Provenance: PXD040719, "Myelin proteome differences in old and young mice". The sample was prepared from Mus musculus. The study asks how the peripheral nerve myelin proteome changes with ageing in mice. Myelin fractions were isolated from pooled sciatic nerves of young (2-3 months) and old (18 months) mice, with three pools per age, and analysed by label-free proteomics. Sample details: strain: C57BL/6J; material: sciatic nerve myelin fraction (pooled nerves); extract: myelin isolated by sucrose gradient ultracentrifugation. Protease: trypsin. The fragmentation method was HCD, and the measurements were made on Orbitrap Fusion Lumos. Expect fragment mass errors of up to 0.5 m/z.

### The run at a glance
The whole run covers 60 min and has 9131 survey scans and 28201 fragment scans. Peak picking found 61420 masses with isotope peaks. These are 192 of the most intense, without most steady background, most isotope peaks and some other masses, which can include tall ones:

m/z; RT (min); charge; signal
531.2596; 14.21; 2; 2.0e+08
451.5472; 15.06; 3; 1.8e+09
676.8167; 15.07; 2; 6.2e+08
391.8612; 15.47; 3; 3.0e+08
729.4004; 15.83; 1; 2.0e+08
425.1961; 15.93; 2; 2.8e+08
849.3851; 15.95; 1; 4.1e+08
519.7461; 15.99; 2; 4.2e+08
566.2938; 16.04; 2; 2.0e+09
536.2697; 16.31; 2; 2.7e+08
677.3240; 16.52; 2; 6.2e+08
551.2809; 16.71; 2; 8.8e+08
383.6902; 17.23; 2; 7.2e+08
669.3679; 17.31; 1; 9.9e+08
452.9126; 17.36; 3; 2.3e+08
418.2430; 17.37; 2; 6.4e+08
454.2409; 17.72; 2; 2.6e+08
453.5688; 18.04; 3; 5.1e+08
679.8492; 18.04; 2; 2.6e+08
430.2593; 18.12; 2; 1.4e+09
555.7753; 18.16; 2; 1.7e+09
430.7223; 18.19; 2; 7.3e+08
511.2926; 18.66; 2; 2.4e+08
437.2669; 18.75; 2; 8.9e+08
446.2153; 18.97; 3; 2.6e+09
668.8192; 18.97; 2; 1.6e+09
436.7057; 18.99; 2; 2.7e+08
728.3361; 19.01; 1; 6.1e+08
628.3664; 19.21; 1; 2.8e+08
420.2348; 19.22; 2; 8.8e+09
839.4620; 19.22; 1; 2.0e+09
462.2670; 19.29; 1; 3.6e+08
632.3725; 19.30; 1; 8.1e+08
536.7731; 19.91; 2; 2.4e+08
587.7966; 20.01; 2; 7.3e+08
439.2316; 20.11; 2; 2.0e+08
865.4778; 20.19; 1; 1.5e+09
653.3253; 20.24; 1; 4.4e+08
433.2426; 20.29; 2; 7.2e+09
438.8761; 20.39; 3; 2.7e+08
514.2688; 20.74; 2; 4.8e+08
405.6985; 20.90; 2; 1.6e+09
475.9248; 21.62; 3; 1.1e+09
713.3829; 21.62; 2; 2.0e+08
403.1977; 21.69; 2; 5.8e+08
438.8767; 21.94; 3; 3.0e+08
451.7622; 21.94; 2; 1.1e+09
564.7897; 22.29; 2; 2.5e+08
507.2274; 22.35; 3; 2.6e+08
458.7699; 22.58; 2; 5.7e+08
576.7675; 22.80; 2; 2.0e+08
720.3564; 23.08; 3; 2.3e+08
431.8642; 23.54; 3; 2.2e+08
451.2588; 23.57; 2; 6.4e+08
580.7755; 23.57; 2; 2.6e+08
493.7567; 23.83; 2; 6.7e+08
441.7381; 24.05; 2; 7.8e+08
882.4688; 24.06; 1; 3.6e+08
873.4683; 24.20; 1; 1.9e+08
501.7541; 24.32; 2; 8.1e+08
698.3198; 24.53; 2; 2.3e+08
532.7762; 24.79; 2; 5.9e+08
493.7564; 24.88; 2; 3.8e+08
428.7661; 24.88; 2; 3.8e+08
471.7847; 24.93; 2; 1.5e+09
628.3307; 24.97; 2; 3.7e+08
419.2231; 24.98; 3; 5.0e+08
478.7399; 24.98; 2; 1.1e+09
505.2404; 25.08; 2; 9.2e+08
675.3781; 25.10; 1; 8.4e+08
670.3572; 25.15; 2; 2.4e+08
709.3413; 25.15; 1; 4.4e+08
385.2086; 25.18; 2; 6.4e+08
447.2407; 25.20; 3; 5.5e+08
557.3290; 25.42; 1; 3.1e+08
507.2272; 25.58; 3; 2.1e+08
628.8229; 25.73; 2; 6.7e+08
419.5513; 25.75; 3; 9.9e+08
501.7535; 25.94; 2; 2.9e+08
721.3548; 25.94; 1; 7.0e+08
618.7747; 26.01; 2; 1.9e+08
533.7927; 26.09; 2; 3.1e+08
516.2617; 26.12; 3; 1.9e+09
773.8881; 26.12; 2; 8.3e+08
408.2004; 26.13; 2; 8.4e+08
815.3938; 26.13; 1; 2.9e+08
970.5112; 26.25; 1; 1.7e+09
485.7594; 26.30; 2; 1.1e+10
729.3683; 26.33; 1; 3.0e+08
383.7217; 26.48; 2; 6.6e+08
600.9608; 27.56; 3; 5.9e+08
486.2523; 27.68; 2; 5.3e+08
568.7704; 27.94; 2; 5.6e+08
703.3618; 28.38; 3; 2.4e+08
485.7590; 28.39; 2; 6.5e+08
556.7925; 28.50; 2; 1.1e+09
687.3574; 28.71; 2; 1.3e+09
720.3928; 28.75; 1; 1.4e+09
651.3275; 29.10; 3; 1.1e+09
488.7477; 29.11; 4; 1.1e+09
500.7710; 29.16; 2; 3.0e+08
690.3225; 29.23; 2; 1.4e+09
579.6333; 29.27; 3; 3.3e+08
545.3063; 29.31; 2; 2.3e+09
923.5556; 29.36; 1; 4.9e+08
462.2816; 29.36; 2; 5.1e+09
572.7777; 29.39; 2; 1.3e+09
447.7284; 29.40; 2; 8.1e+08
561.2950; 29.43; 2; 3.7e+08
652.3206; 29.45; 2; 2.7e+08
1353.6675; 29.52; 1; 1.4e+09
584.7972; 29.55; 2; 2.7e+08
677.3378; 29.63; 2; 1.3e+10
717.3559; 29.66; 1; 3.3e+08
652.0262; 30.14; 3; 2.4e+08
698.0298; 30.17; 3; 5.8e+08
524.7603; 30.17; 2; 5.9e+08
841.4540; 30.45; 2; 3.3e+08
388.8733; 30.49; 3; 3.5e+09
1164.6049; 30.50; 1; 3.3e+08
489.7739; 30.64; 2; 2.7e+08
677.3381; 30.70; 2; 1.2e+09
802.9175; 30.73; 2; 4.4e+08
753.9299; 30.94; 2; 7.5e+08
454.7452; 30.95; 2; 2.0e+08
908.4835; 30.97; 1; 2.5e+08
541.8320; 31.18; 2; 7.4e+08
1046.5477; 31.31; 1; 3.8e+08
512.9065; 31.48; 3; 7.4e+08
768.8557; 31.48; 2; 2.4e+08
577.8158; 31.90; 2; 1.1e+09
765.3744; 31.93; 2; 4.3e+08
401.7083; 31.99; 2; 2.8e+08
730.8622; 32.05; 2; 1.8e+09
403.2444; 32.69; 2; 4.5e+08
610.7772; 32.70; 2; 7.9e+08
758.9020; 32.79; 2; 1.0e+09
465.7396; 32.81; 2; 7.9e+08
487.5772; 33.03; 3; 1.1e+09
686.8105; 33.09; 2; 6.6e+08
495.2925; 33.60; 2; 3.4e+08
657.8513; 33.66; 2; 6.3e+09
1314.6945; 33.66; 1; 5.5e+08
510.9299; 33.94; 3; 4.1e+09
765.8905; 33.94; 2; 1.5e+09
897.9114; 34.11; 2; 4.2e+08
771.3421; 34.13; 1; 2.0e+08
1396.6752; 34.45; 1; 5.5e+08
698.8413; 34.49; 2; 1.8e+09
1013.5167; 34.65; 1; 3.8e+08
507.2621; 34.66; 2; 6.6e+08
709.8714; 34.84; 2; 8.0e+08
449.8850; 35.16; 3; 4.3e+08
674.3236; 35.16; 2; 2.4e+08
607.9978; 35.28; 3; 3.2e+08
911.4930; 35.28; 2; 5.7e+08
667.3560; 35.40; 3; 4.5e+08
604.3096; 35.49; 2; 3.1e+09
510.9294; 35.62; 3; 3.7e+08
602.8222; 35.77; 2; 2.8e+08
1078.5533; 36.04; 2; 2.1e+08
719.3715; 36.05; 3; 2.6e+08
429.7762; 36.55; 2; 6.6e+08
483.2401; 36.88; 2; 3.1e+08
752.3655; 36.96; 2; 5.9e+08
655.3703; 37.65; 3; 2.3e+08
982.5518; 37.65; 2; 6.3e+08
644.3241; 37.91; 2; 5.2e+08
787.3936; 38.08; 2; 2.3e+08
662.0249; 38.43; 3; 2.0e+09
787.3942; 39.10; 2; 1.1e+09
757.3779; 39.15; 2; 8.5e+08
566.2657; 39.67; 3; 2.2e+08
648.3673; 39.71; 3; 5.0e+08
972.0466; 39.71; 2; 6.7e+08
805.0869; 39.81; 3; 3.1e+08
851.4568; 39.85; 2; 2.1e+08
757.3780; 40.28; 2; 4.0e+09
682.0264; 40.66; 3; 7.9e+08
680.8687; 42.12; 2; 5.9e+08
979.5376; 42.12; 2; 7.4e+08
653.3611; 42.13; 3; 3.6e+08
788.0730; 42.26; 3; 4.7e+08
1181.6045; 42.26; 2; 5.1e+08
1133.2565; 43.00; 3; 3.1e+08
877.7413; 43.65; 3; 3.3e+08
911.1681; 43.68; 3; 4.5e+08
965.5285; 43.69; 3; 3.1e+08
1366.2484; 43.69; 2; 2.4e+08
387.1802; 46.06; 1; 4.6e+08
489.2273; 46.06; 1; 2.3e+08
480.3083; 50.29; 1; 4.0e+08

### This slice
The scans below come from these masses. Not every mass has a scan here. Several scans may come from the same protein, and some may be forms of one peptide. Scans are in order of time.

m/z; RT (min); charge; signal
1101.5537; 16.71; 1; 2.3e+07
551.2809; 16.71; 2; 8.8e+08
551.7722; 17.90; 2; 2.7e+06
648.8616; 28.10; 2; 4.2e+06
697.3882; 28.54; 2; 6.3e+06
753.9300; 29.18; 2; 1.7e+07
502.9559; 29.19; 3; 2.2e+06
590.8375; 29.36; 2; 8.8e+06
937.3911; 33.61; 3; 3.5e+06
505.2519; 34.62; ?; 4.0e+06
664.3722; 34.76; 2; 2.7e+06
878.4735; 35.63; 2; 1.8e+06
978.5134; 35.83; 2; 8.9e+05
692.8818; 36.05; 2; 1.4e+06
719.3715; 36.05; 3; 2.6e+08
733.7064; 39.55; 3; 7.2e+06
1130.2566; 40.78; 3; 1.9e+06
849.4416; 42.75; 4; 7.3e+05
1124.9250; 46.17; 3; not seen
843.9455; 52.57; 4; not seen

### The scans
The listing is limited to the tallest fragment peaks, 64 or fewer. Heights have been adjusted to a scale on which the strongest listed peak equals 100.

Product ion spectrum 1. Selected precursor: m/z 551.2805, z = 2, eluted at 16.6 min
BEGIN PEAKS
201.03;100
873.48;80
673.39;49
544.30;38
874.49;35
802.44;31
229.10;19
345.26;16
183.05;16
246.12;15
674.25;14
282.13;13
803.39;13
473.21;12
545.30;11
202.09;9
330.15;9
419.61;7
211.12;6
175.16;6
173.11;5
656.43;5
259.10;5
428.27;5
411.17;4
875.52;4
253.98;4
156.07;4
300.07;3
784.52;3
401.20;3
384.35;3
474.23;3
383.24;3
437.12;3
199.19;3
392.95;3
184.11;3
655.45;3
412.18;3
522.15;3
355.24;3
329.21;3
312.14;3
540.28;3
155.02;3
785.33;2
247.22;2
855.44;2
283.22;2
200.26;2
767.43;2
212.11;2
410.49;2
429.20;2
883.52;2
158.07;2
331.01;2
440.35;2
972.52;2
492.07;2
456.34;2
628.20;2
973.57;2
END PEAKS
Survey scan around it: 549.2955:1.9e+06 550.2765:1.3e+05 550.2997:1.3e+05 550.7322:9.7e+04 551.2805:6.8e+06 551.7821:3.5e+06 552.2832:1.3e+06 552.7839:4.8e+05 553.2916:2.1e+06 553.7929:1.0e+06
Identified fragments: 175.16: y(1) +R, 246.12: y(2) +A, 345.26: y(3) +V, 473.21: y(4) +Q, 544.30: y(5) +A, 673.39: y(6) +E, 802.44: y(7) +E, 873.48: y(8) +A, 229.10: b(2) +EV, 300.07: b(3) +A, 158.07: y(1)-NH3, 655.45: y(6)-H2O, 656.43: y(6)-NH3, 784.52: y(7)-H2O, 855.44: y(8)-H2O, 211.12: b(2)-H2O, 282.13: b(3)-H2O, 411.17: b(4)-H2O, 540.28: b(5)-H2O, 201.03: a(2), 401.20: a(4), 474.23: y(4) isotope, 545.30: y(5) isotope, 674.25: y(6) isotope, 803.39: y(7) isotope, 874.49: y(8) isotope
Ranking:
#1 EVAEEAQVAR 0.99
From: Periaxin (Prx, O55103)

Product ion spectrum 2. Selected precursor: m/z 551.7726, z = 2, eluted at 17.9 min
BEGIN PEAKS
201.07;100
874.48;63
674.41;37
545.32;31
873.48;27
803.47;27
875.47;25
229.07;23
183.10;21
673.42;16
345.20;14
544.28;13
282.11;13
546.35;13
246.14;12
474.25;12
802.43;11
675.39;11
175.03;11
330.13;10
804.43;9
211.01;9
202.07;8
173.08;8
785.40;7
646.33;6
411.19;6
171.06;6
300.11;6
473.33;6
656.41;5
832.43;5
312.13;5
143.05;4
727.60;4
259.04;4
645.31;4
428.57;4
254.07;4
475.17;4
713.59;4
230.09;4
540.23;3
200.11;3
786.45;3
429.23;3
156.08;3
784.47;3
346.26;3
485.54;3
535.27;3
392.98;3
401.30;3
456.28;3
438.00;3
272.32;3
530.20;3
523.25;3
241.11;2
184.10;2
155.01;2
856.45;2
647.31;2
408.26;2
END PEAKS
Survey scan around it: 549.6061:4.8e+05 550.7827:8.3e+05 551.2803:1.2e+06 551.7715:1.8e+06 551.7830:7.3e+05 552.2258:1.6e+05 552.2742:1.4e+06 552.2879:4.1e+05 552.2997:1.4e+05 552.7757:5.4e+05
Relative to scan 1, this peptide measures about 0.98 Da heavier. The peaks in common include scan 1's b(2), b(3), y(1), y(2) and y(3).
Identified fragments: 175.03: y(1) +R, 246.14: y(2) +A, 345.20: y(3) +V, 474.25: y(4) +Q(+0.98), 545.32: y(5) +A, 674.41: y(6) +E, 803.47: y(7) +E, 874.48: y(8) +A, 229.07: b(2) +EV, 300.11: b(3) +A, 429.23: b(4) +E, 456.28: y(4)-H2O, 656.41: y(6)-H2O, 785.40: y(7)-H2O, 856.45: y(8)-H2O, 211.01: b(2)-H2O, 282.11: b(3)-H2O, 411.19: b(4)-H2O, 540.23: b(5)-H2O, 201.07: a(2), 530.20: a(5), 475.17: y(4) isotope, 546.35: y(5) isotope, 675.39: y(6) isotope, 804.43: y(7) isotope, 875.47: y(8) isotope
Ranking:
#1 EVAEEAQ(+0.98)VAR 0.98
From: Periaxin (Prx, O55103)

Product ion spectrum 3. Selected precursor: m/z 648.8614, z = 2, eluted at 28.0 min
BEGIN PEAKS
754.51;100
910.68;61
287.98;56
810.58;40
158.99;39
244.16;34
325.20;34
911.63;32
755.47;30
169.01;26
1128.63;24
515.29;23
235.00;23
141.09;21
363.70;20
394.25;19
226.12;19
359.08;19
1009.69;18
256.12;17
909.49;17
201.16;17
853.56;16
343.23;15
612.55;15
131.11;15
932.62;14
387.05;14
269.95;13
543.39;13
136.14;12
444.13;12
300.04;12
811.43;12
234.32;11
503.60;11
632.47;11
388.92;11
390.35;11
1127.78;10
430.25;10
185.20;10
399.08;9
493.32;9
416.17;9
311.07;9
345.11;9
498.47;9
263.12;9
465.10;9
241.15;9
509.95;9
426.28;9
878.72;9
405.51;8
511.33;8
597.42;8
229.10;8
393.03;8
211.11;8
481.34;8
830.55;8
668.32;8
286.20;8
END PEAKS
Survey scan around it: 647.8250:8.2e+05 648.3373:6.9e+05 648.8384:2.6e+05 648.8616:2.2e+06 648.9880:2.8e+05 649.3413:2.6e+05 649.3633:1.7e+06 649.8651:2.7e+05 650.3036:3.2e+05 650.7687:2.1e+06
Identified fragments: 244.16: y(2) +PK, 343.23: y(3) +V, 430.25: y(4) +S, 754.51: y(7) +PQV, 853.56: y(8) +V, 910.68: y(9) +G, 1009.69: y(10) +V, 158.99: b(2) +SA, 287.98: b(3) +E, 387.05: b(4) +V, 444.13: b(5) +G, 543.39: b(6) +V, 226.12: y(2)-H2O, 325.20: y(3)-H2O, 511.33: y(5)-H2O, 141.09: b(2)-H2O, 426.28: b(5)-H2O, 131.11: a(2), 359.08: a(4), 416.17: a(5), 755.47: y(7) isotope, 911.63: y(9) isotope
Ranking:
#1 SAEVGVPQVSVPK 0.99
From: Periaxin (Prx, O55103)

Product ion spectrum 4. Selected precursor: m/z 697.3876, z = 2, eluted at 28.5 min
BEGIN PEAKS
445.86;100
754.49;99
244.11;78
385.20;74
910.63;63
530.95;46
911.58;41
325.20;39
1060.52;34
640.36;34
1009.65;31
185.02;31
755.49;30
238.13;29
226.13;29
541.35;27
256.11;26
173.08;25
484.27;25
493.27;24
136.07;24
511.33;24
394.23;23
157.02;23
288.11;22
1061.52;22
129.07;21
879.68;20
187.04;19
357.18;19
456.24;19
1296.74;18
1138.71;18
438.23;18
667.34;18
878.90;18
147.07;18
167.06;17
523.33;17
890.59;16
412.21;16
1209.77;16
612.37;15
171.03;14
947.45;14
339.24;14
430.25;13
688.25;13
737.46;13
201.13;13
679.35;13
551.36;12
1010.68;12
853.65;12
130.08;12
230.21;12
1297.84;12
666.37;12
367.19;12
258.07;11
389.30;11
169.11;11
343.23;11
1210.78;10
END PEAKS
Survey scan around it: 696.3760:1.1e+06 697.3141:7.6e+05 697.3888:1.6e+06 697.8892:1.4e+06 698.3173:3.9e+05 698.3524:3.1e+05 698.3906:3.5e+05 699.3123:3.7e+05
Compared with scan 3, the neutral mass is about 97.05 Da heavier. Shared peaks include scan 3's y(2), y(3), y(4), y(7), y(8), y(9) and y(10). Moved by the same mass: scan 3's b(2) to 256.11 (b(3) here), b(3) to 385.20 (b(4) here), b(4) to 484.27 (b(5) here), b(5) to 541.35 (b(6) here), b(6) to 640.36 (b(7) here).
Identified fragments: 147.07: y(1) +K, 244.11: y(2) +P, 343.23: y(3) +V, 430.25: y(4) +S, 754.49: y(7) +PQV, 853.65: y(8) +V, 910.63: y(9) +G, 1009.65: y(10) +V, 1138.71: y(11) +E, 1209.77: y(12) +A, 1296.74: y(13) +S, 185.02: b(2) +PS, 256.11: b(3) +A, 385.20: b(4) +E, 484.27: b(5) +V, 541.35: b(6) +G, 640.36: b(7) +V, 129.07: y(1)-H2O, 226.13: y(2)-H2O, 325.20: y(3)-H2O, 511.33: y(5)-H2O, 167.06: b(2)-H2O, 238.13: b(3)-H2O, 367.19: b(4)-H2O, 523.33: b(6)-H2O, 947.45: b(10)-NH3, 357.18: a(4), 456.24: a(5), 612.37: a(7), 737.46: b(8) or y(7)-NH3, 755.49: y(7) isotope, 911.58: y(9) isotope, 1010.68: y(10) isotope, 1210.78: y(12) isotope, 1297.84: y(13) isotope
Ranking:
#1 PSAEVGVPQVSVPK 0.99
From: Periaxin (Prx, O55103)

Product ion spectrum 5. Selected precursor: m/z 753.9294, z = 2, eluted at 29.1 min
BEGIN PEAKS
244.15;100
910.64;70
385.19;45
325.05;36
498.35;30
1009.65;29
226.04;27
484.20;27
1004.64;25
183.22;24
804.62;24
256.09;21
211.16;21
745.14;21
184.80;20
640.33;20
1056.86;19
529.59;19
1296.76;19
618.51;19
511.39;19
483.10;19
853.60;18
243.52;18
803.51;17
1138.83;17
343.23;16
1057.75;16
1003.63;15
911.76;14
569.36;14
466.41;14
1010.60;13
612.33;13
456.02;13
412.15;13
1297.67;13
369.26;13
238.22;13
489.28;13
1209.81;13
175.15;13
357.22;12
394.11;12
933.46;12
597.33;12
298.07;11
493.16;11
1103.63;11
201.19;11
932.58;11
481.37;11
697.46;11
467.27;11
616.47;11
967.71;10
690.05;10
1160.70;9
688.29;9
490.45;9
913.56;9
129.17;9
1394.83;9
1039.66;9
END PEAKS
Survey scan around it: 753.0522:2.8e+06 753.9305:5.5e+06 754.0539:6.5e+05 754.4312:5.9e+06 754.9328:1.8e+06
Relative to scan 4, this peptide measures about 113.08 Da heavier. The peaks in common include that scan's y(2), y(3), y(8), y(9), y(10), y(11), y(12) and y(13). Moved by the same mass: that scan's b(3) to 369.26 (b(4) here), b(4) to 498.35 (b(5) here), b(5) to 597.33 (b(6) here).
Identified fragments: 244.15: y(2) +PK, 343.23: y(3) +V, 853.60: y(8), 910.64: y(9) +G, 456.02: y(9)++, 1009.65: y(10) +V, 1138.83: y(11) +E, 1209.81: y(12) +A, 1296.76: y(13) +S, 697.46: y(14)++ +P, 211.16: b(2) +LP, 369.26: b(4) +SA, 498.35: b(5) +E, 597.33: b(6) +V, 129.17: y(1)-H2O, 511.39: y(5)-H2O, 183.22: a(2), 569.36: a(6), 745.14: precursor-H2O++, 911.76: y(9) isotope, 1010.60: y(10) isotope, 1297.67: y(13) isotope
Ranking:
#1 LPSAEVGVPQVSVPK 0.99
From: Periaxin (Prx, O55103)

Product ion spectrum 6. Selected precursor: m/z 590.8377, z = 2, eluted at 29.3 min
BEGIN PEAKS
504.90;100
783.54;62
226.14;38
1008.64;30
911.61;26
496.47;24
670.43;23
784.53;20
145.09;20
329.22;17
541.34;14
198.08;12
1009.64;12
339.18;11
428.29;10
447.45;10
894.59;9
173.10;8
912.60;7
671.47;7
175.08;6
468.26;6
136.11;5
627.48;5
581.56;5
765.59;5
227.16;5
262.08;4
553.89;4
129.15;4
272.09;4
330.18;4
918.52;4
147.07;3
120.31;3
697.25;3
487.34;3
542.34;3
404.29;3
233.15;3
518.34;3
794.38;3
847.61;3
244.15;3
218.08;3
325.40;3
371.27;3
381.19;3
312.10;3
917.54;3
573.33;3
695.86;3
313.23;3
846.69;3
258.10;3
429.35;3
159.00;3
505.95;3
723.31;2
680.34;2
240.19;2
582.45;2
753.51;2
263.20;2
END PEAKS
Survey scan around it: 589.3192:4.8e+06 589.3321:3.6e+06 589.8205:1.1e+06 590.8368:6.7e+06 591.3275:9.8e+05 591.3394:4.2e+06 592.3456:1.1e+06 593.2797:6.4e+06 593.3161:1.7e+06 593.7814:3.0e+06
Identified fragments: 175.08: y(1) +R, 272.09: y(2) +P, 329.22: y(3) +G, 428.29: y(4) +V, 541.34: y(5) +L, 670.43: y(6) +E, 783.54: y(7) +I, 911.61: y(8) +Q, 1008.64: y(9) +P, 504.90: y(9)++, 173.10: b(2) +TA, 753.51: b(7), 894.59: y(8)-NH3, 447.45: y(8)-H2O++, 381.19: b(4)-NH3, 145.09: a(2), 429.35: y(4) isotope, 542.34: y(5) isotope, 671.47: y(6) isotope, 784.53: y(7) isotope, 912.60: y(8) isotope, 1009.64: y(9) isotope
Ranking:
#1 TAPQIELVGPR 0.50
#2 TAPQLELVGPR 0.50
Leucine and isoleucine cannot be told apart here.
From: Periaxin (Prx, O55103)

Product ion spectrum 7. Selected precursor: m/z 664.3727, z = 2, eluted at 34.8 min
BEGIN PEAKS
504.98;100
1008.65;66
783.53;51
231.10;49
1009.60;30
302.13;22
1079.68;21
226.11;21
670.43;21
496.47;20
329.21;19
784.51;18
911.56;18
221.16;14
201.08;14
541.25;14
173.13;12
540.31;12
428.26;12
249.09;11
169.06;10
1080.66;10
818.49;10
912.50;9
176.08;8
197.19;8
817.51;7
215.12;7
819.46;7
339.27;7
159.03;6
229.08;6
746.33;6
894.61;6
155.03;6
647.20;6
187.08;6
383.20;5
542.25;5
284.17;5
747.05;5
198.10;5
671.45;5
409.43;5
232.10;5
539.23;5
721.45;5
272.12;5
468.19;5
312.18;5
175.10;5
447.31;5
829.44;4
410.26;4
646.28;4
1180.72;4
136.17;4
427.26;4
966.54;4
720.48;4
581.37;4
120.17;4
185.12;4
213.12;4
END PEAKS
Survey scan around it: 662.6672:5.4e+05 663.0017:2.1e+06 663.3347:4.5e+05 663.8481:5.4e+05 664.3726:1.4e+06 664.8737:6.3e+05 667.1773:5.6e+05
Identified fragments: 175.10: y(1) +R, 272.12: y(2) +P, 329.21: y(3) +G, 428.26: y(4) +V, 541.25: y(5) +L, 670.43: y(6) +E, 783.53: y(7) +I, 911.56: y(8) +Q, 1008.65: y(9) +P, 504.98: y(9)++, 1079.68: y(10) +A, 540.31: y(10)++, 1180.72: y(11) +T, 249.09: b(2) +FT, 312.18: y(3)-NH3, 894.61: y(8)-NH3, 231.10: b(2)-H2O, 302.13: b(3)-H2O, 221.16: a(2), 542.25: y(5) isotope, 671.45: y(6) isotope, 784.51: y(7) isotope, 912.50: y(8) isotope, 1009.60: y(9) isotope, 1080.66: y(10) isotope
Ranking:
#1 FTAPQIELVGPR 0.50
#2 FTAPQLELVGPR 0.50
Leucine and isoleucine cannot be told apart here.
From: Periaxin (Prx, O55103)

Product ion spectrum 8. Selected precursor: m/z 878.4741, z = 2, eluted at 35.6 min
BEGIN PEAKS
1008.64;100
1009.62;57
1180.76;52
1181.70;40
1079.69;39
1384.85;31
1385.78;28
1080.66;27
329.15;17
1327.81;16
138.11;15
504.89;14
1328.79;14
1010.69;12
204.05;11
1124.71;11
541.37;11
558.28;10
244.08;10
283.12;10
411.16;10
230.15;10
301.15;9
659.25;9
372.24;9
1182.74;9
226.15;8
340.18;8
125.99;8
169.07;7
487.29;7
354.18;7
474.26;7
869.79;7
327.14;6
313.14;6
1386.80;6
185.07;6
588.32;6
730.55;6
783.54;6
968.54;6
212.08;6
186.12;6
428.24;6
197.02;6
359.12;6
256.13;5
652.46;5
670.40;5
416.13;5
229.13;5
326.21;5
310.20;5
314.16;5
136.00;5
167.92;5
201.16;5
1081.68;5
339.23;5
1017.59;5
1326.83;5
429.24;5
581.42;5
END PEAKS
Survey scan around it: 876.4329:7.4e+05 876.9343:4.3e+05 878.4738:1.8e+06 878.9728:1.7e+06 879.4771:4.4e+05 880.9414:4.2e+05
Identified fragments: 329.15: y(3) +GPR, 428.24: y(4) +V, 541.37: y(5) +L, 670.40: y(6) +E, 783.54: y(7) +I, 1008.64: y(9) +PQ, 504.89: y(9)++, 1079.69: y(10) +A, 1180.76: y(11) +T, 1327.81: y(12) +F, 1384.85: y(13) +G, 244.08: b(3) +AAT, 301.15: b(4) +G, 372.24: b(5) +A, 429.24: b(6) +G, 652.46: y(6)-H2O, 226.15: b(3)-H2O, 283.12: b(4)-H2O, 354.18: b(5)-H2O, 411.16: b(6)-H2O, 558.28: b(7)-H2O, 659.25: b(8)-H2O, 730.55: b(9)-H2O, 1009.62: y(9) isotope, 1080.66: y(10) isotope, 1181.70: y(11) isotope, 1385.78: y(13) isotope
Ranking:
#1 AATGAGFTAPQIELVGPR 0.50
#2 AATGAGFTAPQLELVGPR 0.50
Leucine and isoleucine cannot be told apart here.
From: Periaxin (Prx, O55103)

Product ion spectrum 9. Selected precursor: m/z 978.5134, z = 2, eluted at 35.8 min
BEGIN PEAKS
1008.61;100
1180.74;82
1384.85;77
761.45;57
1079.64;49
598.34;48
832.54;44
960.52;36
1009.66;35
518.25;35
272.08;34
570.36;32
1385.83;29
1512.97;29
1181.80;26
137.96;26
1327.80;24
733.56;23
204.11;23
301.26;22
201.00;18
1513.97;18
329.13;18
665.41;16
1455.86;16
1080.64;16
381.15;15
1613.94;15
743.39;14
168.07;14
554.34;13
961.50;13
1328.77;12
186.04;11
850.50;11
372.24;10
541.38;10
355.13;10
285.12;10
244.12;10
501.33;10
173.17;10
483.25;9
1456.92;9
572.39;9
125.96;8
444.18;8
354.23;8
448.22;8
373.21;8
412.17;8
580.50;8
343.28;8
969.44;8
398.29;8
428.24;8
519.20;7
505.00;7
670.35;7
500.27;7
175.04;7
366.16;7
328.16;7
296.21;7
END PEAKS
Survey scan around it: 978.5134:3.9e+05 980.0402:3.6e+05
Identified fragments: 175.04: y(1) +R, 329.13: y(3) +GP, 428.24: y(4) +V, 541.38: y(5) +L, 670.35: y(6) +E, 1008.61: y(9) +PQI, 1079.64: y(10) +A, 1180.74: y(11) +T, 1327.80: y(12) +F, 1384.85: y(13) +G, 1455.86: y(14) +A, 1512.97: y(15) +G, 1613.94: y(16) +T, 201.00: b(2) +AE, 343.28: b(4) +AA, 444.18: b(5) +T, 501.33: b(6) +G, 572.39: b(7) +A, 483.25: b(6)-H2O, 554.34: b(7)-H2O, 173.17: a(2), 244.12: a(3), 272.08: b(3) or y(2), 969.44: precursor-H2O++, 1009.66: y(9) isotope, 1080.64: y(10) isotope, 1181.80: y(11) isotope, 1328.77: y(12) isotope, 1385.83: y(13) isotope, 1456.92: y(14) isotope, 1513.97: y(15) isotope
Ranking:
#1 AEAATGAGFTAPQIELVGPR 0.50
#2 AEAATGAGFTAPQLELVGPR 0.50
Leucine and isoleucine cannot be told apart here.
From: Periaxin (Prx, O55103)

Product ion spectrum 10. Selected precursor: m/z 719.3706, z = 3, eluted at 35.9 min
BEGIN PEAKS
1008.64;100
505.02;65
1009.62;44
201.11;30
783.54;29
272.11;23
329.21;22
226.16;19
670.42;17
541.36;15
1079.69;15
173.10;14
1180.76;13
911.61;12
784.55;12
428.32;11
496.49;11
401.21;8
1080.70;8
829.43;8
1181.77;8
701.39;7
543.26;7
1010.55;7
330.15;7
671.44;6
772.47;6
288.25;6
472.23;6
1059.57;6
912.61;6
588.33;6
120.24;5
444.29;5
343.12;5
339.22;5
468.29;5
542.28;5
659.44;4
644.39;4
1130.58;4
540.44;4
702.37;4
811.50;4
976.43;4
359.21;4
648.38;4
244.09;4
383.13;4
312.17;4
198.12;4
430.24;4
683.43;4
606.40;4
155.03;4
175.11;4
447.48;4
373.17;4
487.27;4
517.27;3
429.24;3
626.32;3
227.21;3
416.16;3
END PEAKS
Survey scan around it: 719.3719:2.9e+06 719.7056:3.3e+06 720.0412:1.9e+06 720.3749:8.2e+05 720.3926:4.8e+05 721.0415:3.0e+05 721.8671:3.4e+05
Identified fragments: 175.11: y(1) +R, 329.21: y(3) +GP, 428.32: y(4) +V, 541.36: y(5) +L, 670.42: y(6) +E, 783.54: y(7) +I, 911.61: y(8) +Q, 1008.64: y(9) +P, 505.02: y(9)++, 1079.69: y(10) +A, 540.44: y(10)++, 1180.76: y(11) +T, 201.11: b(2) +AE, 401.21: b(4) +AE, 472.23: b(5) +A, 543.26: b(6) +A, 644.39: b(7) +T, 701.39: b(8) +G, 772.47: b(9) +A, 829.43: b(10) +G, 976.43: b(11) +F, 312.17: y(3)-NH3, 626.32: b(7)-H2O, 683.43: b(8)-H2O, 811.50: b(10)-H2O, 1059.57: b(12)-H2O, 1130.58: b(13)-H2O, 173.10: a(2), 244.09: a(3), 373.17: a(4), 444.29: a(5), 272.11: b(3) or y(2), 120.24: imm(F), 429.24: y(4) isotope, 542.28: y(5) isotope, 671.44: y(6) isotope, 702.37: b(8) isotope, 784.55: y(7) isotope, 912.61: y(8) isotope, 1009.62: y(9) isotope, 1080.70: y(10) isotope, 1181.77: y(11) isotope
Ranking:
#1 AEAEAATGAGFTAPQIELVGPR 0.50
#2 AEAEAATGAGFTAPQLELVGPR 0.50
Leucine and isoleucine cannot be told apart here.
From: Periaxin (Prx, O55103)

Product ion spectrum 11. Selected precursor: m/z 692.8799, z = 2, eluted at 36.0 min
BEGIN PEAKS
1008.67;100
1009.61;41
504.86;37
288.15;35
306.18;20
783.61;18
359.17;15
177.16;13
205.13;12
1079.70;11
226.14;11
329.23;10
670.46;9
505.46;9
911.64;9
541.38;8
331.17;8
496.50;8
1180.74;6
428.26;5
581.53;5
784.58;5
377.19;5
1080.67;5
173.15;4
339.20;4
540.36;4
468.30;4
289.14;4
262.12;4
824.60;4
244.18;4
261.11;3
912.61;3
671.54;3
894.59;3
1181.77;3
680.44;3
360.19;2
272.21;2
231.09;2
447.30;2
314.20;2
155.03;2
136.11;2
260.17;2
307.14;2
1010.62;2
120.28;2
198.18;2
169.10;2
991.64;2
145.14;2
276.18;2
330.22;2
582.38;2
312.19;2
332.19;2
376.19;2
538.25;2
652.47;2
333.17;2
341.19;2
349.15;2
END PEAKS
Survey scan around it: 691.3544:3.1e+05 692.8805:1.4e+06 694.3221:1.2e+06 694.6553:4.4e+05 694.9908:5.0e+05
Identified fragments: 272.21: y(2) +PR, 329.23: y(3) +G, 428.26: y(4) +V, 541.38: y(5) +L, 670.46: y(6) +E, 783.61: y(7) +I, 911.64: y(8) +Q, 1008.67: y(9) +P, 504.86: y(9)++, 1079.70: y(10) +A, 540.36: y(10)++, 1180.74: y(11) +T, 205.13: b(2) +GF, 306.18: b(3) +T, 377.19: b(4) +A, 652.47: y(6)-H2O, 894.59: y(8)-NH3, 447.30: y(8)-H2O++, 288.15: b(3)-H2O, 359.17: b(4)-H2O, 177.16: a(2), 120.28: imm(F), 671.54: y(6) isotope, 784.58: y(7) isotope, 912.61: y(8) isotope, 1009.61: y(9) isotope, 1080.67: y(10) isotope, 1181.77: y(11) isotope
Ranking:
#1 GFTAPQIELVGPR 0.50
#2 GFTAPQLELVGPR 0.50
Leucine and isoleucine cannot be told apart here.
From: Periaxin (Prx, O55103)

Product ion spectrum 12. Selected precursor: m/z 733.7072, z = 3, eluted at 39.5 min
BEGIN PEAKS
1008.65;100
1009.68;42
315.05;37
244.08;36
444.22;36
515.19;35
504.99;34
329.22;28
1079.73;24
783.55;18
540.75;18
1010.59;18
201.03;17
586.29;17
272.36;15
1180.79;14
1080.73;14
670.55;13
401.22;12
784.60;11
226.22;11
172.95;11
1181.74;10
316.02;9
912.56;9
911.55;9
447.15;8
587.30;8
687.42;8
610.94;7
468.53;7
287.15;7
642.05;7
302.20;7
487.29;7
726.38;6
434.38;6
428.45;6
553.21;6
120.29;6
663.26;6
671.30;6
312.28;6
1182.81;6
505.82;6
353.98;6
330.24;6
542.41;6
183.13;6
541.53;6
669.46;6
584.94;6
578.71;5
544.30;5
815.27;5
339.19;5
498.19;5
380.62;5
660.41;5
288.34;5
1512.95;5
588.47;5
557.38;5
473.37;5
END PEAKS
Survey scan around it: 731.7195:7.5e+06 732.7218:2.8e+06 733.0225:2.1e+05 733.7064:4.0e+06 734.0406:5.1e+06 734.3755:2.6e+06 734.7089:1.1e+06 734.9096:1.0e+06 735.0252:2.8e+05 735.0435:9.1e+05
Identified fragments: 272.36: y(2) +PR, 329.22: y(3) +G, 428.45: y(4) +V, 670.55: y(6) +EL, 783.55: y(7) +I, 911.55: y(8) +Q, 1008.65: y(9) +P, 504.99: y(9)++, 1079.73: y(10) +A, 540.75: y(10)++, 1180.79: y(11) +T, 1512.95: y(15), 244.08: b(2) +(+43.01)-AE, 315.05: b(3) +A, 444.22: b(4) +E, 515.19: b(5) +A, 586.29: b(6) +A, 687.42: b(7) +T, 815.27: b(9) +GA, 312.28: y(3)-NH3, 226.22: b(2)-H2O, 669.46: b(7)-H2O, 726.38: b(8)-H2O, 287.15: a(3), 487.29: a(5), 120.29: imm(F), 587.30: b(6) isotope, 784.60: y(7) isotope, 1009.68: y(9) isotope, 1080.73: y(10) isotope, 1181.74: y(11) isotope
Ranking:
#1 (+43.01)-AEAEAATGAGFTAPQIELVGPR 0.45
#2 (+43.01)-AEAEAATGAGFTAPQLELVGPR 0.45
Leucine and isoleucine cannot be told apart here.
From: Periaxin (Prx, O55103)

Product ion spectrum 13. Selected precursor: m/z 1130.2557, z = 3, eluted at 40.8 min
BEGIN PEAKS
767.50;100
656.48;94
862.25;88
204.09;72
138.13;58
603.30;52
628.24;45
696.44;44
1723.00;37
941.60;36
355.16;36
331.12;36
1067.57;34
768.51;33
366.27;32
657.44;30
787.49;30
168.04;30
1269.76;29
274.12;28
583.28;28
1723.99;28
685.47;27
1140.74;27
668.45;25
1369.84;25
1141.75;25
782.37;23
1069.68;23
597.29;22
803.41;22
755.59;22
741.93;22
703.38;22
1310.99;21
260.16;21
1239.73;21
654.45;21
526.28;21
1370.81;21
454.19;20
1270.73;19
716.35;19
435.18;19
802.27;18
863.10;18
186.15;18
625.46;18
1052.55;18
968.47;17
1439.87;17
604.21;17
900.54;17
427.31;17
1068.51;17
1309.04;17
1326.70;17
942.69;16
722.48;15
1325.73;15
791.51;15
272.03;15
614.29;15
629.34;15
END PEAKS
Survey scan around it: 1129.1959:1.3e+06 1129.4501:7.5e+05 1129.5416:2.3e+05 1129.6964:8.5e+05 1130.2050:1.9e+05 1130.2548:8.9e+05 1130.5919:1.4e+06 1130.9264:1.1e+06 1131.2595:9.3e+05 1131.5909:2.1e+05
Identified fragments: 260.16: y(2) +LK, 331.12: y(3) +A, 656.48: y(6) +PEV, 755.59: y(7) +V, 941.60: y(9) +GE, 1069.68: y(10) +Q, 1140.74: y(11) +A, 1269.76: y(12) +E, 1723.00: y(17), 862.25: y(17)++, 526.28: b(5), 625.46: b(6) +V, 696.44: b(7) +A, 767.50: b(8) +A, 1369.84: b(14), 741.93: b(15)++ +L, 668.45: a(7), 657.44: y(6) isotope, 768.51: b(8) isotope, 942.69: y(9) isotope, 1270.73: y(12) isotope, 1370.81: b(14) isotope, 1723.99: y(17) isotope
Ranking:
#1 VPTLDVAAPSM(+15.99)GVDLALPGAEVEAQGEVPEVALK 0.90
From: Periaxin (Prx, O55103)

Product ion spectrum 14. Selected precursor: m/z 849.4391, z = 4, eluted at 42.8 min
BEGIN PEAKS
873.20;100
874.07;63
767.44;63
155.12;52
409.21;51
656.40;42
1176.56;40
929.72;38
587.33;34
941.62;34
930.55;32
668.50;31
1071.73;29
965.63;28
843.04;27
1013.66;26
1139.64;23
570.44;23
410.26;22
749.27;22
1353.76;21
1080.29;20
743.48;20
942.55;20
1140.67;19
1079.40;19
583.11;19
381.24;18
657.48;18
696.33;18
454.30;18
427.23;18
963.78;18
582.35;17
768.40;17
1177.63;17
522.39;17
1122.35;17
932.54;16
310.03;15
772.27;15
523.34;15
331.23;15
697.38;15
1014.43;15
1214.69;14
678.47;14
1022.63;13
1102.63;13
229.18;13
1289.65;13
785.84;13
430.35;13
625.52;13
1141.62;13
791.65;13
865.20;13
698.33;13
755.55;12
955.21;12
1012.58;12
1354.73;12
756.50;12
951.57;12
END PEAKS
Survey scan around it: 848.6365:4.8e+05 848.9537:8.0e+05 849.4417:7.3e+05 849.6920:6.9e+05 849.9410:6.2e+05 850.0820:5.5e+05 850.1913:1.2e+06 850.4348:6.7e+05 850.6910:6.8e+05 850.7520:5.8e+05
Identified fragments: 331.23: y(3) +ALK, 430.35: y(4) +V, 656.40: y(6) +PE, 755.55: y(7) +V, 941.62: y(9) +GE, 1140.67: y(11) +AQ, 873.20: y(17)++, 929.72: y(18)++ +L, 1079.40: y(21)++ +DLA, 625.52: b(6), 767.44: b(8) +AA, 951.57: b(10) +PS, 1139.64: b(12) +MG, 1353.76: b(14) +VD, 1012.58: y(20)-H2O++, 678.47: b(7)-H2O, 696.33: b(7) or y(13)++, 657.48: y(6) isotope, 768.40: b(8) isotope, 942.55: y(9) isotope, 1141.62: y(11) isotope, 1354.73: b(14) isotope
Ranking:
#1 VPTLDVAAPSMGVDLALPGAEVEAQGEVPEVALK + a sodium ion in place of a proton (+21.982 Da) (site open) 0.40
From: Periaxin (Prx, O55103), if the peptide is right

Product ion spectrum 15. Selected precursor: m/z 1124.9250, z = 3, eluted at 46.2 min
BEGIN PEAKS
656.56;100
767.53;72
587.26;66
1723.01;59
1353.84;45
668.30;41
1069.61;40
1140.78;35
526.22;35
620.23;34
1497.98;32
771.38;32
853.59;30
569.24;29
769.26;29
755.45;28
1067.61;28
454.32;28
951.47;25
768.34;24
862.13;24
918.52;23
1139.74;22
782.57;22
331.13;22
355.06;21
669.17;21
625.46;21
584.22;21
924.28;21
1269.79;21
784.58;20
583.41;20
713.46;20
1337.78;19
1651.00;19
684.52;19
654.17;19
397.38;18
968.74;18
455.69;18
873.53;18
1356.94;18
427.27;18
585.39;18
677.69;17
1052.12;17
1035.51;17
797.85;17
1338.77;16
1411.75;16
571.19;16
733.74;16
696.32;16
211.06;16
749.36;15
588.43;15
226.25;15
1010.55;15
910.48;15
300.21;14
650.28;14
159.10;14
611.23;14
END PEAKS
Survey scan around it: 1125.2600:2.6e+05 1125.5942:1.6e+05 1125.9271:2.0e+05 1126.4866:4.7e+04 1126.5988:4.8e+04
Compared with scan 13, the neutral mass is about 15.99 Da lighter. Shared peaks include scan 13's y(3), y(6), y(7), y(10), y(11), y(12), y(17) and y(17)++. Moved by the same mass: that scan's b(14) to 1353.84.
Identified fragments: 331.13: y(3) +ALK, 656.56: y(6) +PEV, 755.45: y(7) +V, 1069.61: y(10) +QGE, 1140.78: y(11) +A, 571.19: y(11)++, 1269.79: y(12) +E, 1497.98: y(14) +EV, 1723.01: y(17) +PGA, 862.13: y(17)++, 918.52: y(18)++ +L, 1010.55: y(20)++ +LA, 526.22: b(5), 625.46: b(6) +V, 696.32: b(7) +A, 767.53: b(8) +A, 951.47: b(10) +PS, 1139.74: b(12) +MG, 620.23: b(13)++ +V, 1353.84: b(14) +D, 677.69: b(14)++, 1651.00: b(17) +LAL, 768.34: b(8) isotope
Ranking:
#1 VPTLDVAAPSMGVDLALPGAEVEAQGEVPEVALK 0.99
From: Periaxin (Prx, O55103)

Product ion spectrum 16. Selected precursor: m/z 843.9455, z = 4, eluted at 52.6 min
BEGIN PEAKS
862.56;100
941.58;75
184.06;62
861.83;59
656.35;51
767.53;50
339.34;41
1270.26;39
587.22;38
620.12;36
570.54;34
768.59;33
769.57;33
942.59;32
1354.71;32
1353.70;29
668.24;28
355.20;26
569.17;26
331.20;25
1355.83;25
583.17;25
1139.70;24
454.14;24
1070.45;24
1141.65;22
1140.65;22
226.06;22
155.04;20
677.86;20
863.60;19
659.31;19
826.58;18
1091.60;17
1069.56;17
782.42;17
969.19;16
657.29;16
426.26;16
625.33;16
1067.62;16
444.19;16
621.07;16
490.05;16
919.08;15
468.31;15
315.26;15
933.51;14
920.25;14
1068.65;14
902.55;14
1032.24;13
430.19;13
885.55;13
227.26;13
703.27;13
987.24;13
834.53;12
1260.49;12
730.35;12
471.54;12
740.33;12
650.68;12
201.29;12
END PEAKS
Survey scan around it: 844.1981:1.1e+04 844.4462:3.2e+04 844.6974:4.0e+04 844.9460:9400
Same neutral mass as scan 15, in a different charge state, but 6 min later. The peaks in common include scan 15's b(8), b(12), b(13)++, b(14), y(3), y(6), y(10) and y(17)++.
Identified fragments: 331.20: y(3) +ALK, 430.19: y(4) +V, 656.35: y(6) +PE, 941.58: y(9) +GEV, 471.54: y(9)++, 1069.56: y(10) +Q, 861.83: y(17)++, 625.33: b(6), 767.53: b(8) +AA, 1139.70: b(12), 620.12: b(13)++ +V, 1353.70: b(14) +D, 933.51: b(10)-H2O, 657.29: y(6) isotope, 942.59: y(9) isotope
Ranking:
#1 VPTLDVAAPSMGVDLALPGAEVEAQGEVPEVALK 0.90
From: Periaxin (Prx, O55103)

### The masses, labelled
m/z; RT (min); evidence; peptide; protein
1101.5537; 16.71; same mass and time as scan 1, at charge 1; EVAEEAQVAR; Prx
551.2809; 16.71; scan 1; EVAEEAQVAR; Prx
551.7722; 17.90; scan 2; EVAEEAQ(+0.98)VAR; Prx
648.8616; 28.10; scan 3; SAEVGVPQVSVPK; Prx
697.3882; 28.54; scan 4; PSAEVGVPQVSVPK; Prx
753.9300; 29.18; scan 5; LPSAEVGVPQVSVPK; Prx
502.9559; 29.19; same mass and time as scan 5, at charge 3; LPSAEVGVPQVSVPK; Prx
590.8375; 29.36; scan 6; TAPQIELVGPR (I or L uncertain); Prx
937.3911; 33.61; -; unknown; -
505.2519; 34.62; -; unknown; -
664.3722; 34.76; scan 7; FTAPQIELVGPR (I or L uncertain); Prx
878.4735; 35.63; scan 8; AATGAGFTAPQIELVGPR (I or L uncertain); Prx
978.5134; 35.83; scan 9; AEAATGAGFTAPQIELVGPR (I or L uncertain); Prx
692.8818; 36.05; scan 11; GFTAPQIELVGPR (I or L uncertain); Prx
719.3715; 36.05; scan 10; AEAEAATGAGFTAPQIELVGPR (I or L uncertain); Prx
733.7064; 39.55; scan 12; (+43.01)-AEAEAATGAGFTAPQIELVGPR (I or L uncertain); Prx
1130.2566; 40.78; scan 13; VPTLDVAAPSM(+15.99)GVDLALPGAEVEAQGEVPEVALK; Prx
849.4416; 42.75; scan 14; VPTLDVAAPSMGVDLALPGAEVEAQGEVPEVALK with a sodium ion in place of a proton (+21.982 Da); the site is not settled (only a guess); Prx, if the peptide is right
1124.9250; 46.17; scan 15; VPTLDVAAPSMGVDLALPGAEVEAQGEVPEVALK; Prx
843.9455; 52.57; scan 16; VPTLDVAAPSMGVDLALPGAEVEAQGEVPEVALK; Prx

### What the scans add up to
- Scans 1, 2, 3, 4, 5, 6, 7, 8, 9, 10, 11, 12, 13, 15 and 16: 11 peptides of Periaxin (Prx, O55103). These scans cover residues 197-206, 219-255 and 323-356 of its 1391 residues. Scan 14 may belong here too.